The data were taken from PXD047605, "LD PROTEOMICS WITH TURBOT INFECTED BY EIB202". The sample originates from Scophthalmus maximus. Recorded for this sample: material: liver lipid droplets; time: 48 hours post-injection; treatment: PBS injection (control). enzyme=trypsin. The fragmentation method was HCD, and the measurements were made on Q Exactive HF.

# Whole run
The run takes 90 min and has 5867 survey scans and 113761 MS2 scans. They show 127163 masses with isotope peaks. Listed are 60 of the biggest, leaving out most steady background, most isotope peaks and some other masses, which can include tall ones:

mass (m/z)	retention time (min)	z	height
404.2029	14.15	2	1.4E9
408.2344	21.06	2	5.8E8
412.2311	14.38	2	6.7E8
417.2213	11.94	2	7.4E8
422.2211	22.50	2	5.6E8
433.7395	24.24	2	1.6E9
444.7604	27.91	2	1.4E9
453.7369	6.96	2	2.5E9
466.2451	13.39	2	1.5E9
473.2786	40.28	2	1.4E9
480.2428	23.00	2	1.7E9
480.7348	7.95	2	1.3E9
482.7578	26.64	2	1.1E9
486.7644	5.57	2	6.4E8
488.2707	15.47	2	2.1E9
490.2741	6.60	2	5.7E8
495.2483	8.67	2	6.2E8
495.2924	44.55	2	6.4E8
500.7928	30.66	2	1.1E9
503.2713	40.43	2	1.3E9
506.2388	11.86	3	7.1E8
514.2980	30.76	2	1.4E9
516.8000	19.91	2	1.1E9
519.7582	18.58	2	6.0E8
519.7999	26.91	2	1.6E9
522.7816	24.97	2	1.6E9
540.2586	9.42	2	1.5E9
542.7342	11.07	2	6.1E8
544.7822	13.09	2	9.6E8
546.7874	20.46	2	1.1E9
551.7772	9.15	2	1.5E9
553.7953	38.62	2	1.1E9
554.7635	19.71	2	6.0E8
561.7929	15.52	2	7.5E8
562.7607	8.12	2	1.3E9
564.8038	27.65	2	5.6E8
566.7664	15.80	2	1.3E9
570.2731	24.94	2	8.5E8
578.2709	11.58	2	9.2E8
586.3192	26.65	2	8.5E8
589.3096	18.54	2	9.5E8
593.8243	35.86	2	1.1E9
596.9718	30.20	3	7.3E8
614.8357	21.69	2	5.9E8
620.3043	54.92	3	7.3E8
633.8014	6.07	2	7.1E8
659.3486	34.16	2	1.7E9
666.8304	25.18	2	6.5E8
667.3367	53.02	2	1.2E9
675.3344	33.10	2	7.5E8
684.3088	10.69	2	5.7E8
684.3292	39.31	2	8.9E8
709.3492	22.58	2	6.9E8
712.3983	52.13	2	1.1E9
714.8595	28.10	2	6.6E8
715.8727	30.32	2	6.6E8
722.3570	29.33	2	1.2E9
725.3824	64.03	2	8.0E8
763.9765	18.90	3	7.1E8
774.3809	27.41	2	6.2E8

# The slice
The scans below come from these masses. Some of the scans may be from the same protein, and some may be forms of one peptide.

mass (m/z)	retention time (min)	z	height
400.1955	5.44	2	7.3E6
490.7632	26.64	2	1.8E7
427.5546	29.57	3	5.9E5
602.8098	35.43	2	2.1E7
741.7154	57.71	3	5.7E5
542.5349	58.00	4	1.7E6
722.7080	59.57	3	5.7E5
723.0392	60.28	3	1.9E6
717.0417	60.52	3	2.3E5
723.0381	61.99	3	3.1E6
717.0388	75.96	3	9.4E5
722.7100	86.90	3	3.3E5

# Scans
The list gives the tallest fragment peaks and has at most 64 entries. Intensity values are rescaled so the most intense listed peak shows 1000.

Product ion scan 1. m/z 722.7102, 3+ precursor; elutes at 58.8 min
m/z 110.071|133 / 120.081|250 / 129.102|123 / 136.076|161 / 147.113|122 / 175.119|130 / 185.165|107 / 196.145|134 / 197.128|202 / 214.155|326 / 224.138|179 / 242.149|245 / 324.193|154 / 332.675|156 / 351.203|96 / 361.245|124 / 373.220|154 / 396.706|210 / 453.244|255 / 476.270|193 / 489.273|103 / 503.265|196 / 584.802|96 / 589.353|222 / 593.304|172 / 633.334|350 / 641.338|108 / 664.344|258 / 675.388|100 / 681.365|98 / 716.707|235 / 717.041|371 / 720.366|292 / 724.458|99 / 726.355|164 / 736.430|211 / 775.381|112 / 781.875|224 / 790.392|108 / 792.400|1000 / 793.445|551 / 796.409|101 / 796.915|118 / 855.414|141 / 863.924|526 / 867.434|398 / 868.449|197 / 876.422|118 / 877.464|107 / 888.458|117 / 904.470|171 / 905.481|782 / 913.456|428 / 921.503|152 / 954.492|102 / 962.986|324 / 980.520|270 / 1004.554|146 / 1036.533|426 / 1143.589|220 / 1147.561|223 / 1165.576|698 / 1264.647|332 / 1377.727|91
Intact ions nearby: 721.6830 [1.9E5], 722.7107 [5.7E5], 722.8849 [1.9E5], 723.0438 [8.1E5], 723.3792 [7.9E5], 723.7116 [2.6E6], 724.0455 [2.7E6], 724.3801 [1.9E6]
Explained peaks: y1 at 175.119, y3 at 373.220, y5 at 633.334, y6 at 720.366, y7 at 867.434, y8 at 980.520, y9 at 1143.589, y12^2+ at 726.355, y13^2+ at 790.392, y14^2+ at 863.924, y15^2+ at 913.456, y16^2+ at 962.986, b2 at 242.149, y13-NH3^2+ at 781.875, y14-NH3^2+ at 855.414, y16-NH3^2+ at 954.492, b2-H2O at 224.138, b3-NH3 at 324.193, b9-H2O^2+ at 503.265, b10-H2O^2+ at 584.802, b11-H2O^2+ at 641.338, b15-H2O^2+ at 888.458, a2 at 214.155, precursor-H2O^3+ at 716.707, precursor-NH3^3+ at 717.041, immonium H at 110.071, immonium F at 120.081, immonium Y at 136.076
Peptide candidates: {"QLVVFQGNHYLFSPYPTR": "99%"}
Source protein: Dolichyl-diphosphooligosaccharide--protein glycosyltransferase subunit 1 (rpn1, A0A8D3D635)

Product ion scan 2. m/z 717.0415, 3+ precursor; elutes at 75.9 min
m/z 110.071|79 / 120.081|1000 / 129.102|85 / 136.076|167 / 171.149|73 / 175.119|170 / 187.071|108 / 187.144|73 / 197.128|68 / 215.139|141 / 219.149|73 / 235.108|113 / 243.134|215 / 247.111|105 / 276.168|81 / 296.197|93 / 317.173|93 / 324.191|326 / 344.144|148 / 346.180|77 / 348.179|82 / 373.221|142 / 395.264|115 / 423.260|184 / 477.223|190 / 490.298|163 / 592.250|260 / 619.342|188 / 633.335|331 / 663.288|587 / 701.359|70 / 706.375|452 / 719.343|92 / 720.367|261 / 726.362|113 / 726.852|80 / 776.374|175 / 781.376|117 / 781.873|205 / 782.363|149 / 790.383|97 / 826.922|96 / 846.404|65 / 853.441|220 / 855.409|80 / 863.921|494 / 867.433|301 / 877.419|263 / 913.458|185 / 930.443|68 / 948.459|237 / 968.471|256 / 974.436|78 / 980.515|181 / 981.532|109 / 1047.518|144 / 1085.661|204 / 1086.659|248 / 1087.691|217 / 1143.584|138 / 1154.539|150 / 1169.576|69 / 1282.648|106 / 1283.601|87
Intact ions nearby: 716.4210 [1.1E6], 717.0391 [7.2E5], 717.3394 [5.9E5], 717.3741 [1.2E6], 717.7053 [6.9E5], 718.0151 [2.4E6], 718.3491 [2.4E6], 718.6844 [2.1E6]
Compared with scan 1, this peptide measures about 17.01 Da lighter. The peaks in common include that scan's y6, y7, y8, y9, y12^2+, y13^2+, y14^2+ and y15^2+.
Explained peaks: y1 at 175.119, y2 at 276.168, y3 at 373.221, y5 at 633.335, y5^2+ at 317.173, y6 at 720.367, y7 at 867.433, y8 at 980.515, y9 at 1143.584, y12^2+ at 726.362, y13^2+ at 790.383, y14^2+ at 863.921, y15^2+ at 913.458, b3 at 324.191, b4 at 423.260, b10 at 1169.576, b11 at 1282.648, y13-H2O^2+ at 781.376, y13-NH3^2+ at 781.873, y14-NH3^2+ at 855.409, b12-H2O^2+ at 706.375, a2 at 197.128, a3 at 296.197, a4 at 395.264, int. FS at 235.108, immonium H at 110.071, immonium F at 120.081, immonium Y at 136.076
Peptide candidates: {"[Gln->pyro-Glu]-QLVVFQGNHYLFSPYPTR": "90%"}
Source protein: Dolichyl-diphosphooligosaccharide--protein glycosyltransferase subunit 1 (rpn1, A0A8D3D635)
Likely also present: DDLFNTNATIVATLADAC[Carbamidomethyl]AR (3+, m/z 718.01): b3 at 344.144, y4 at 477.223, y5 at 592.250, y6 at 663.288, y7 at 776.374, y8 at 877.419, y9 at 948.459, y10 at 1047.518

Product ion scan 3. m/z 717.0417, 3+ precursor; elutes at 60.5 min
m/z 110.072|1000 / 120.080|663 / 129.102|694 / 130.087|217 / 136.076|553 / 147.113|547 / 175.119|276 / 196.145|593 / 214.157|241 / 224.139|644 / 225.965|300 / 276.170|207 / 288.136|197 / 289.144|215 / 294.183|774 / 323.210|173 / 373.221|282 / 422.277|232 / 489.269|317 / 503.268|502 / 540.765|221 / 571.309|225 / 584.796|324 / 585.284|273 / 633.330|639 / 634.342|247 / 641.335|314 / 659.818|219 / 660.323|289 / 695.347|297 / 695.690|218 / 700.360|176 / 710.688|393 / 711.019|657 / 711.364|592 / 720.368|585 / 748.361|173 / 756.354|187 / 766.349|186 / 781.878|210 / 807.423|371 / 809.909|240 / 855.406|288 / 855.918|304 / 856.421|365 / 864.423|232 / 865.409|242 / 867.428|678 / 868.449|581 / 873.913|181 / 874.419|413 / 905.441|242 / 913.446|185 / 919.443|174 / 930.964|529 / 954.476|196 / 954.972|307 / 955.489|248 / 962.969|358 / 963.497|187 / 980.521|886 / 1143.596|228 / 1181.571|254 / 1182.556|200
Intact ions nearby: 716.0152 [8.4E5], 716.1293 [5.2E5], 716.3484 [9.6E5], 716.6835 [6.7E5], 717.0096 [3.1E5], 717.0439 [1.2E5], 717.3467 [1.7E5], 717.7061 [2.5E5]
Same precursor as scan 2, but 15 min earlier. The peaks in common include that scan's y2, y3, y5, y6, y7, y8, y9 and y15^2+.
Explained peaks: y1 at 175.119, y2 at 276.170, y3 at 373.221, y5 at 633.330, y6 at 720.368, y7 at 867.428, y8 at 980.521, y9 at 1143.596, y15^2+ at 913.446, b10^2+ at 585.284, b14^2+ at 807.423, y8-NH3 at 963.497, y13-NH3^2+ at 781.878, y14-NH3^2+ at 855.406, y16-NH3^2+ at 954.476, precursor-H2O^3+ at 711.019, precursor-NH3^3+ at 711.364, immonium H at 110.072, immonium F at 120.080, immonium Y at 136.076, y16-NH3^2+ 13C at 954.972
Peptide candidates: {"[Gln->pyro-Glu]-QLVVFQGNHYLFSPYPTR": "90%"}
Source protein: Dolichyl-diphosphooligosaccharide--protein glycosyltransferase subunit 1 (rpn1, A0A8D3D635)

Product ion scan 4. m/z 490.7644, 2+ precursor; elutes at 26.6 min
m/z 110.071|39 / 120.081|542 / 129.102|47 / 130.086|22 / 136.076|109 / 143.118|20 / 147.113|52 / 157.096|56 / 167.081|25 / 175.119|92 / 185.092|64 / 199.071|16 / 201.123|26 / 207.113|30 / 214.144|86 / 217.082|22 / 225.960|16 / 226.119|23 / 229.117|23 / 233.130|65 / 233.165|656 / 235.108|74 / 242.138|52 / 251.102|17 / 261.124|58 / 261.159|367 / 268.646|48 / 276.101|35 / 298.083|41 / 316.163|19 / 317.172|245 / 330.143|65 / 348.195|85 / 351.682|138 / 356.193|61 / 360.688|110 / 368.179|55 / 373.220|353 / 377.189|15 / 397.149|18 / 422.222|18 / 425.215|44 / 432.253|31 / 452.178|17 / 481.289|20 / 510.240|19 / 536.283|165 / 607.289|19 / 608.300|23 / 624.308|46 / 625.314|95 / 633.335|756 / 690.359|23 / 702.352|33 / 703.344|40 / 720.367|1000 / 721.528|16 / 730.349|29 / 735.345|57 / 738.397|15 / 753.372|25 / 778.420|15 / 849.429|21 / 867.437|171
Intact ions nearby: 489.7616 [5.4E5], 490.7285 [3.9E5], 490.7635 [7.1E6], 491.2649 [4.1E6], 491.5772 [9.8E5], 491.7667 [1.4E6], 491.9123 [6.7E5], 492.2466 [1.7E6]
Compared with scan 1, the neutral mass is about 1185.59 Da lighter. The peaks in common include that scan's y1, y3, y5, y6 and y7.
Explained peaks: y1 at 175.119, y3 at 373.220, y4 at 536.283, y4^2+ at 268.646, y5 at 633.335, y5^2+ at 317.172, y6 at 720.367, y6^2+ at 360.688, y7 at 867.437, b2 at 261.159, b3 at 348.195, y3-NH3 at 356.193, y6-H2O at 702.352, y6-NH3 at 703.344, y6-H2O^2+ at 351.682, y7-H2O at 849.429, y7-H2O^2+ at 425.215, a2 at 233.165, int. SP-CO at 157.096, int. SP-H2O at 167.081, int. SP at 185.092, int. FS-CO at 207.113, int. PY-CO at 233.130, int. FS at 235.108, int. PY at 261.124, immonium F at 120.081, immonium Y at 136.076
Peptide candidates: {"LFSPYPTR": "99%"}
Source protein: Dolichyl-diphosphooligosaccharide--protein glycosyltransferase subunit 1 (rpn1, A0A8D3D635)

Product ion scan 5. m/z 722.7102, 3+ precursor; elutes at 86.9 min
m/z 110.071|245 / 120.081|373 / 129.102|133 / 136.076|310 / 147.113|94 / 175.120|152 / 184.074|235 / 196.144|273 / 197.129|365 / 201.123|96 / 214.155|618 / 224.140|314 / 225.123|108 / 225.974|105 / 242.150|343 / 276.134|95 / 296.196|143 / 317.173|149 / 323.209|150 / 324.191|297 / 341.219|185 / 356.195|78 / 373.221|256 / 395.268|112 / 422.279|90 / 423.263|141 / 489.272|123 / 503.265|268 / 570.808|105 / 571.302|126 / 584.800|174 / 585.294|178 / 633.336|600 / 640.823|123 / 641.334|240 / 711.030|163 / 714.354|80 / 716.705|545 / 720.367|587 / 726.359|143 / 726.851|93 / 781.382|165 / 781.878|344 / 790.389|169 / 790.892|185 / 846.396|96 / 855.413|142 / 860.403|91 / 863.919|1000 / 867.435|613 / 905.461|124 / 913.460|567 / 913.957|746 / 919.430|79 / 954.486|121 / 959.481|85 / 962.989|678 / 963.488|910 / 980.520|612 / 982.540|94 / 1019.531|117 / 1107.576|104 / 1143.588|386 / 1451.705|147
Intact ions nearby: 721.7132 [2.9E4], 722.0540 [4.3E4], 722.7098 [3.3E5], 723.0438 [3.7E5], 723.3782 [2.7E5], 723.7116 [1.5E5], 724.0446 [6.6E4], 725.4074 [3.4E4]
The same precursor as scan 1, but 28 min later. Shared peaks include scan 1's y7, y8, y9, y12^2+, y13^2+, y14^2+, y15^2+ and y16^2+.
Explained peaks: y1 at 175.120, y3 at 373.221, y5 at 633.336, y5^2+ at 317.173, y6 at 720.367, y7 at 867.435, y8 at 980.520, y9 at 1143.588, y10^2+ at 640.823, y12 at 1451.705, y12^2+ at 726.359, y13^2+ at 790.389, y14^2+ at 863.919, y15^2+ at 913.460, y16^2+ at 962.989, y17^2+ at 1019.531, b2 at 242.150, b3 at 341.219, y3-NH3 at 356.195, y8-NH3 at 963.488, y13-H2O^2+ at 781.382, y13-NH3^2+ at 781.878, y14-NH3^2+ at 855.413, y16-NH3^2+ at 954.486, b2-H2O at 224.140, b2-NH3 at 225.123, b3-H2O at 323.209, b3-NH3 at 324.191, b4-H2O at 422.279, b4-NH3 at 423.263, b9-H2O^2+ at 503.265, b10-H2O^2+ at 584.800, b10-NH3^2+ at 585.294, b11-H2O^2+ at 641.334, a2 at 214.155, precursor-H2O^3+ at 716.705, int. FQ at 276.134, immonium H at 110.071, immonium F at 120.081, immonium Y at 136.076, y13^2+ 13C at 790.892, y15^2+ 13C at 913.957
Peptide candidates: {"QLVVFQGNHYLFSPYPTR": "99%"}
Source protein: Dolichyl-diphosphooligosaccharide--protein glycosyltransferase subunit 1 (rpn1, A0A8D3D635)

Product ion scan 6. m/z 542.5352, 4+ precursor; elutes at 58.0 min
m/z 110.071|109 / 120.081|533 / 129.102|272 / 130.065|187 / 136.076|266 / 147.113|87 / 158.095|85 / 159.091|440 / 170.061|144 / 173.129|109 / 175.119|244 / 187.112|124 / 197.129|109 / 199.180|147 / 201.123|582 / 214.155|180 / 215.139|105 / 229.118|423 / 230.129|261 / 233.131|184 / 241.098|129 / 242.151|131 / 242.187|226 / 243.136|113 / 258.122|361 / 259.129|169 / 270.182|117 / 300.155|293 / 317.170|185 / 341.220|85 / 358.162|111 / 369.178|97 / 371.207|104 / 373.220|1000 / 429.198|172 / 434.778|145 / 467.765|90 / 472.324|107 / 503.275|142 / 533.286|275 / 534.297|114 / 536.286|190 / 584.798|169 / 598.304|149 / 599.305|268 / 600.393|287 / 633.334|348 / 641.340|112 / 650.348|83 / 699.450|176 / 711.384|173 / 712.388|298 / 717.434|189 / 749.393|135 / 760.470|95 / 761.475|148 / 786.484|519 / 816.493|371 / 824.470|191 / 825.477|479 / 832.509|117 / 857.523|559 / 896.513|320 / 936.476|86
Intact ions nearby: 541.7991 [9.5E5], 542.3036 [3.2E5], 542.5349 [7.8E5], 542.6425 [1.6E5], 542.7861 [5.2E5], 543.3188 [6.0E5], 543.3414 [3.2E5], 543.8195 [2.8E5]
Explained peaks: y1 at 175.119, y3 at 373.220, y3^2+ at 187.112, y4 at 536.286, y5 at 633.334, y5^2+ at 317.170, b2 at 242.151, b3 at 341.220, b11^2+ at 650.348, y1-NH3 at 158.095, b9-H2O^2+ at 503.275, b10-H2O^2+ at 584.798, b11-H2O^2+ at 641.340, a2 at 214.155, immonium H at 110.071, immonium F at 120.081, immonium Y at 136.076
Peptide candidates: {"QLVVFQGNHYLFSPYPTR with an M+1 precursor": "80%"}
Source protein: Dolichyl-diphosphooligosaccharide--protein glycosyltransferase subunit 1 (rpn1, A0A8D3D635), if the peptide is right

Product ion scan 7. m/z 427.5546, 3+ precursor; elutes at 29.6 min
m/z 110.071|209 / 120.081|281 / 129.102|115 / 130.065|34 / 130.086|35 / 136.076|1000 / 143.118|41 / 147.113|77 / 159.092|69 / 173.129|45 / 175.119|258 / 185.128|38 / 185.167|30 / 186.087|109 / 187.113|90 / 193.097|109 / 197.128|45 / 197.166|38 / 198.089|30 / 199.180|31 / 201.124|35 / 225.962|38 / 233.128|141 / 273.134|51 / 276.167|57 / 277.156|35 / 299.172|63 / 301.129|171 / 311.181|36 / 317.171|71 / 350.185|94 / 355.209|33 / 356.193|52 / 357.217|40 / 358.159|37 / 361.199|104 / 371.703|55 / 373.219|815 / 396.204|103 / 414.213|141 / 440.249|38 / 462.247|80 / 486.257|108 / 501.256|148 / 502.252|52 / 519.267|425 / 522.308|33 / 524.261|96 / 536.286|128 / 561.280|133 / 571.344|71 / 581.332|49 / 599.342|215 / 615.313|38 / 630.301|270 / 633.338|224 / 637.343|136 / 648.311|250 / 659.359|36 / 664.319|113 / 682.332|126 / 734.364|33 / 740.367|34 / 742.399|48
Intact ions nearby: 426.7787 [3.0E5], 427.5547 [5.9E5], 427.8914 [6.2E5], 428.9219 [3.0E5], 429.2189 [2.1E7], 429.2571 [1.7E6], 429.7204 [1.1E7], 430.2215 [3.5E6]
Relative to scan 4, the neutral mass is about 300.13 Da heavier. The peaks in common include scan 4's y1, y3, y4, y5 and y5^2+. Moved by the same mass: scan 4's b2 to 561.280 (b4 here), b3 to 648.311 (b5 here).
Explained peaks: y1 at 175.119, y2 at 276.167, y3 at 373.219, y3^2+ at 187.113, y4 at 536.286, y5 at 633.338, y5^2+ at 317.171, b2 at 301.129, b3 at 414.213, b4 at 561.280, b5 at 648.311, y3-H2O at 355.209, y3-NH3 at 356.193, b3-H2O at 396.204, b5-H2O at 630.301, a2 at 273.134, int. YL at 277.156, immonium H at 110.071, immonium F at 120.081, immonium Y at 136.076
Peptide candidates: {"HYLFSPYPTR": "99%"}
Source protein: Dolichyl-diphosphooligosaccharide--protein glycosyltransferase subunit 1 (rpn1, A0A8D3D635)

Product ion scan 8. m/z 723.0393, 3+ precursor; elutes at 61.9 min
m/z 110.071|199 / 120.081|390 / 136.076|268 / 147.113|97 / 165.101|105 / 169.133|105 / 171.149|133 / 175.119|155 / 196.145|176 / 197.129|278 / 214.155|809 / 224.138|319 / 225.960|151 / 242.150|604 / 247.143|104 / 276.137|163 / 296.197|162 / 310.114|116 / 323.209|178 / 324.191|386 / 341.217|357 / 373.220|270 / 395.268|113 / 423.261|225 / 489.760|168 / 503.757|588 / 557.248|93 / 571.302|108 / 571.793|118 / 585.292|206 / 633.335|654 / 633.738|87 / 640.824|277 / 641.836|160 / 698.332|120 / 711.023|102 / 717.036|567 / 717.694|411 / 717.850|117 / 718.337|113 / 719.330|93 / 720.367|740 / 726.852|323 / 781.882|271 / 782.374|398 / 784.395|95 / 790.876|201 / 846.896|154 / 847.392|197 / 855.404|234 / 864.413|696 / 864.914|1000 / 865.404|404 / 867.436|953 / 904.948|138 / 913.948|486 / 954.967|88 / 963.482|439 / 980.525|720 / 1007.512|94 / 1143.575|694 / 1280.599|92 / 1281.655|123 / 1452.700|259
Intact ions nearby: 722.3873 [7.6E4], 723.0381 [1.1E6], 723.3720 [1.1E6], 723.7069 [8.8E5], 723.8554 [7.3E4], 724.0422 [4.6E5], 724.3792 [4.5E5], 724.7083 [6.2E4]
Relative to scan 1, the neutral mass is about 0.99 Da heavier. Recurring here: that scan's b2, y1, y3, y5, y6, y7, y8 and y9. Moved by the same mass, divided by the ion's charge: scan 1's y12^2+ to 726.852, y13^2+ to 790.876, y14^2+ to 864.413, y15^2+ to 913.948, y16^2+ to 963.482.
Explained peaks: y1 at 175.119, y3 at 373.220, y5 at 633.335, y6 at 720.367, y7 at 867.436, y8 at 980.525, y9 at 1143.575, y10^2+ at 640.824, y11^2+ at 698.332, y12 at 1452.700, y12^2+ at 726.852, y13^2+ at 790.876, y14^2+ at 864.413, y15^2+ at 913.948, y16^2+ at 963.482, b2 at 242.150, b3 at 341.217, y12-H2O^2+ at 717.850, y12-NH3^2+ at 718.337, y13-H2O^2+ at 781.882, y13-NH3^2+ at 782.374, y14-H2O^2+ at 855.404, y15-H2O^2+ at 904.948, y16-NH3^2+ at 954.967, b2-H2O at 224.138, b3-H2O at 323.209, b3-NH3 at 324.191, b4-NH3 at 423.261, b9-H2O^2+ at 503.757, b10-H2O^2+ at 585.292, b11-H2O^2+ at 641.836, a2 at 214.155, precursor-H2O^3+ at 717.036, int. VF at 247.143, int. FQ at 276.137, int. GN[Deamidated]H at 310.114, immonium H at 110.071, immonium F at 120.081, immonium Y at 136.076, y14^2+ 13C at 864.914
Peptide candidates: {"QLVVFQGN[Deamidated]HYLFSPYPTR": "98%"}
Source protein: Dolichyl-diphosphooligosaccharide--protein glycosyltransferase subunit 1 (rpn1, A0A8D3D635)

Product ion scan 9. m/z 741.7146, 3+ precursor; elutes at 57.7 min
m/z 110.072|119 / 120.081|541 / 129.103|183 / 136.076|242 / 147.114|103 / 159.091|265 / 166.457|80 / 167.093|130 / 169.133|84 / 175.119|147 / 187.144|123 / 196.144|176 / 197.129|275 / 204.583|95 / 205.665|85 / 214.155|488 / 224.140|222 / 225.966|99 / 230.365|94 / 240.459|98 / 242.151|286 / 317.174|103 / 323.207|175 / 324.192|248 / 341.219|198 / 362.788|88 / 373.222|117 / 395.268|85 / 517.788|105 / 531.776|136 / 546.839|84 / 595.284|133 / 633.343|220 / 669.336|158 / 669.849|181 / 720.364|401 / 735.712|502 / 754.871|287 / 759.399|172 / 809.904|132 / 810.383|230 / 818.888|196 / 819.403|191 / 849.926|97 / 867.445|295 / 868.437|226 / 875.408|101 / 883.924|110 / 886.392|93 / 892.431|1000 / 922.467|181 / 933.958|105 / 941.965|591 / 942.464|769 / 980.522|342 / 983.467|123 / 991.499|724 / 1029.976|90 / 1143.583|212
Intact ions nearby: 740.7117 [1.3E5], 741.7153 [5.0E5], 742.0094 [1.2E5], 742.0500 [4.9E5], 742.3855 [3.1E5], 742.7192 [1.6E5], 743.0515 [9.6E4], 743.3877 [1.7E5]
Relative to scan 1, the neutral mass is about 57.01 Da heavier. Recurring here: that scan's b2, y1, y3, y5, y6, y7, y8 and y9. Shifted by that mass, divided by the ion's charge: scan 1's y12^2+ to 754.871, y13^2+ to 818.888, y14^2+ to 892.431, y15^2+ to 941.965, y16^2+ to 991.499.
Explained peaks: y1 at 175.119, y3 at 373.222, y5 at 633.343, y5^2+ at 317.174, y6 at 720.364, y7 at 867.445, y8 at 980.522, y9 at 1143.583, y10^2+ at 669.336, y12^2+ at 754.871, y13^2+ at 818.888, y14^2+ at 892.431, y15^2+ at 941.965, y16^2+ at 991.499, b2 at 242.151, b3 at 341.219, y13-H2O^2+ at 809.904, y13-NH3^2+ at 810.383, y14-NH3^2+ at 883.924, b2-H2O at 224.140, b3-H2O at 323.207, b3-NH3 at 324.192, b9-H2O^2+ at 531.776, b11-H2O^2+ at 669.849, a2 at 214.155, precursor-H2O^3+ at 735.712, immonium H at 110.072, immonium F at 120.081, immonium Y at 136.076, y15^2+ 13C at 942.464
Peptide candidates: {"QLVVFQGNH[Carbamidomethyl]YLFSPYPTR": "90%"}
Source protein: Dolichyl-diphosphooligosaccharide--protein glycosyltransferase subunit 1 (rpn1, A0A8D3D635)

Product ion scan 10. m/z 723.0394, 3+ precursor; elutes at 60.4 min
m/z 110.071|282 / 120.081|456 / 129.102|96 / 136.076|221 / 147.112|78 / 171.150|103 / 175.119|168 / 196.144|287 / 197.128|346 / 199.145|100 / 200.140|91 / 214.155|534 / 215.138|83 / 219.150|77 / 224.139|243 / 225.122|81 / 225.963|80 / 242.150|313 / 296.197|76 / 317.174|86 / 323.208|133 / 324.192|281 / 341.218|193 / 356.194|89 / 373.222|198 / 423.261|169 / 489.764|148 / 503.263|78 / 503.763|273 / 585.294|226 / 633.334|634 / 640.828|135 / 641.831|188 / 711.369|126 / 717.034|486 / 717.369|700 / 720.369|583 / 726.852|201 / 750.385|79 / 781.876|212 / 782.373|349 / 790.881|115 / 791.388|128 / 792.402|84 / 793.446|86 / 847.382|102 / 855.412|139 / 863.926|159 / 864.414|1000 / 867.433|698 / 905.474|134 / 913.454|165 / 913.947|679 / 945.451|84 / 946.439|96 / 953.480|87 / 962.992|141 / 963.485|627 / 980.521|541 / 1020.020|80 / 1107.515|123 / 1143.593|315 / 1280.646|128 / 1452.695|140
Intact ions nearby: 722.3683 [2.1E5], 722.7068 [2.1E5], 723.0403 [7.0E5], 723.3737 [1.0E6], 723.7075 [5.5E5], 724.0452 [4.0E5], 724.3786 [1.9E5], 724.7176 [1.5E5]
The same precursor as scan 8, but 2 min earlier. Shared peaks include scan 8's y9, y10^2+, y12, y12^2+, y13^2+, y14^2+, y15^2+ and y16^2+.
Explained peaks: y1 at 175.119, y3 at 373.222, y5 at 633.334, y5^2+ at 317.174, y6 at 720.369, y7 at 867.433, y8 at 980.521, y9 at 1143.593, y10 at 1280.646, y10^2+ at 640.828, y12 at 1452.695, y12^2+ at 726.852, y13^2+ at 790.881, y14^2+ at 864.414, y15^2+ at 913.947, y16^2+ at 963.485, y17^2+ at 1020.020, b2 at 242.150, b3 at 341.218, y3-NH3 at 356.194, y13-H2O^2+ at 781.876, y13-NH3^2+ at 782.373, y14-H2O^2+ at 855.412, b2-H2O at 224.139, b2-NH3 at 225.122, b3-H2O at 323.208, b3-NH3 at 324.192, b4-NH3 at 423.261, b9-H2O^2+ at 503.763, b10-H2O^2+ at 585.294, b11-H2O^2+ at 641.831, a2 at 214.155, precursor-H2O^3+ at 717.034, precursor-NH3^3+ at 717.369, int. VV-CO at 171.150, int. VV at 199.145, immonium H at 110.071, immonium F at 120.081, immonium Y at 136.076, y13^2+ 13C at 791.388
Peptide candidates: {"QLVVFQGN[Deamidated]HYLFSPYPTR": "95%"}
Source protein: Dolichyl-diphosphooligosaccharide--protein glycosyltransferase subunit 1 (rpn1, A0A8D3D635)

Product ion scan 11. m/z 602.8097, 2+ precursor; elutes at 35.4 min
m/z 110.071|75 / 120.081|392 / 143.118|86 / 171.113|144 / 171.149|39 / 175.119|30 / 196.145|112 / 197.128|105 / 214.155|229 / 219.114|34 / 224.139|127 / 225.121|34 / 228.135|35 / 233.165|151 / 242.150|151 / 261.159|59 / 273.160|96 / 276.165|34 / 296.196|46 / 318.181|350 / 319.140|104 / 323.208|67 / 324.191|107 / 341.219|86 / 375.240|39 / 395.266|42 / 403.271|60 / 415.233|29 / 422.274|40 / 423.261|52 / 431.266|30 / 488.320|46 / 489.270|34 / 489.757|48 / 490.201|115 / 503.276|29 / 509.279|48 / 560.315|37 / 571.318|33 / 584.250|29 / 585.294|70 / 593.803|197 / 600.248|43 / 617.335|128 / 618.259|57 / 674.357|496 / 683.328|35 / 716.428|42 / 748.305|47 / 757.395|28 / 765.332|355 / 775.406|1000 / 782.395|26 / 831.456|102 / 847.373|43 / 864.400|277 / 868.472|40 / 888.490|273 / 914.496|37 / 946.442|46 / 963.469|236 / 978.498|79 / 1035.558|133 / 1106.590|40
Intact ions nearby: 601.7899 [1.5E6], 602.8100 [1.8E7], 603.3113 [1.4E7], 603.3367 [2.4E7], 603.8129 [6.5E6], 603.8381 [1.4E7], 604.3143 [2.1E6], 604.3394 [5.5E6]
Relative to scan 5, this peptide measures about 961.50 Da lighter. Shared peaks include that scan's b2 and b3. Shifted by that mass: scan 5's y12 to 490.201 (y4 here).
Explained peaks: y2 at 319.140, y4 at 490.201, y5 at 618.259, y6 at 765.332, y7 at 864.400, y8 at 963.469, b2 at 242.150, b3 at 341.219, y6-NH3 at 748.305, y7-NH3 at 847.373, y8-NH3 at 946.442, b2-H2O at 224.139, b2-NH3 at 225.121, b3-H2O at 323.208, b3-NH3 at 324.191, b4-H2O at 422.274, b4-NH3 at 423.261, b8-H2O at 868.472, a2 at 214.155, precursor-H2O^2+ at 593.803, immonium H at 110.071, immonium F at 120.081
Peptide candidates: {"QLVVFQGNHY": "99%"}
Source protein: Dolichyl-diphosphooligosaccharide--protein glycosyltransferase subunit 1 (rpn1, A0A8D3D635)

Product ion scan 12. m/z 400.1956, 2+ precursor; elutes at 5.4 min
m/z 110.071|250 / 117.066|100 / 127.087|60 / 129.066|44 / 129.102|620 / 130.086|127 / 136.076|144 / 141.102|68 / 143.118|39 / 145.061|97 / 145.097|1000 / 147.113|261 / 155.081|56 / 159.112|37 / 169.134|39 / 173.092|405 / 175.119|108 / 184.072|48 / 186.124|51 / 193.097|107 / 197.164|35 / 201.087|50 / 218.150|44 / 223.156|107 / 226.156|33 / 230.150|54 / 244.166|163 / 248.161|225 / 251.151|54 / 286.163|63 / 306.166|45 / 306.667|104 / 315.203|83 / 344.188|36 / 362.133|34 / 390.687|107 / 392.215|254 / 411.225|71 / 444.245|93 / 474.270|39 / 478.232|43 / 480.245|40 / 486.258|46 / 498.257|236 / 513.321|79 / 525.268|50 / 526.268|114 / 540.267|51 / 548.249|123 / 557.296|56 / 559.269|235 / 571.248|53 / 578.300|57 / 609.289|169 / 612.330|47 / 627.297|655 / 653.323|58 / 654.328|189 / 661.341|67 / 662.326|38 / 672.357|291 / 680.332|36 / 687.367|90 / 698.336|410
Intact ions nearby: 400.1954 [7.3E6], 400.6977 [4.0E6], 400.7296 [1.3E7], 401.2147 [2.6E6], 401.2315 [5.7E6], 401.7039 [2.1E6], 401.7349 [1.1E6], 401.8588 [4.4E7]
Explained peaks: y1 at 147.113, y2 at 248.161, y3 at 411.225, y4 at 498.257, y5 at 627.297, y6 at 698.336, b2 at 173.092, y1-H2O at 129.102, y1-NH3 at 130.086, y2-H2O at 230.150, y4-H2O at 480.245, y5-H2O at 609.289, y6-H2O at 680.332, b2-H2O at 155.081, a2 at 145.097, int. AE at 201.087, immonium Y at 136.076
Peptide candidates: {"TAESYTK": "99%"}
Source protein: Dolichyl-diphosphooligosaccharide--protein glycosyltransferase subunit 1 (rpn1, A0A8D3D635)

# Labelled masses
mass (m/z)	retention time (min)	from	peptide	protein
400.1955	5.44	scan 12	TAESYTK	rpn1
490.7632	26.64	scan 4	LFSPYPTR	rpn1
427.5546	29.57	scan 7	HYLFSPYPTR	rpn1
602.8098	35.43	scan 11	QLVVFQGNHY	rpn1
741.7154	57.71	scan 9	QLVVFQGNH[Carbamidomethyl]YLFSPYPTR	rpn1
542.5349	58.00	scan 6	QLVVFQGNHYLFSPYPTR with an M+1 precursor (uncertain)	rpn1, if the peptide is right
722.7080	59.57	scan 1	QLVVFQGNHYLFSPYPTR	rpn1
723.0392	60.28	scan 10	QLVVFQGN[Deamidated]HYLFSPYPTR	rpn1
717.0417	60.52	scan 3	[Gln->pyro-Glu]-QLVVFQGNHYLFSPYPTR	rpn1
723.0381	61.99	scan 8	QLVVFQGN[Deamidated]HYLFSPYPTR	rpn1
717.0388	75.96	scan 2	[Gln->pyro-Glu]-QLVVFQGNHYLFSPYPTR	rpn1
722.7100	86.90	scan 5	QLVVFQGNHYLFSPYPTR	rpn1

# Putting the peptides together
- Scans 1, 2, 3, 4, 5, 7, 8, 9, 10, 11 and 12: 5 peptides of Dolichyl-diphosphooligosaccharide--protein glycosyltransferase subunit 1 (rpn1, A0A8D3D635). These scans cover residues 152-169 and 181-187 of its 607 residues. Scan 6 may belong here too.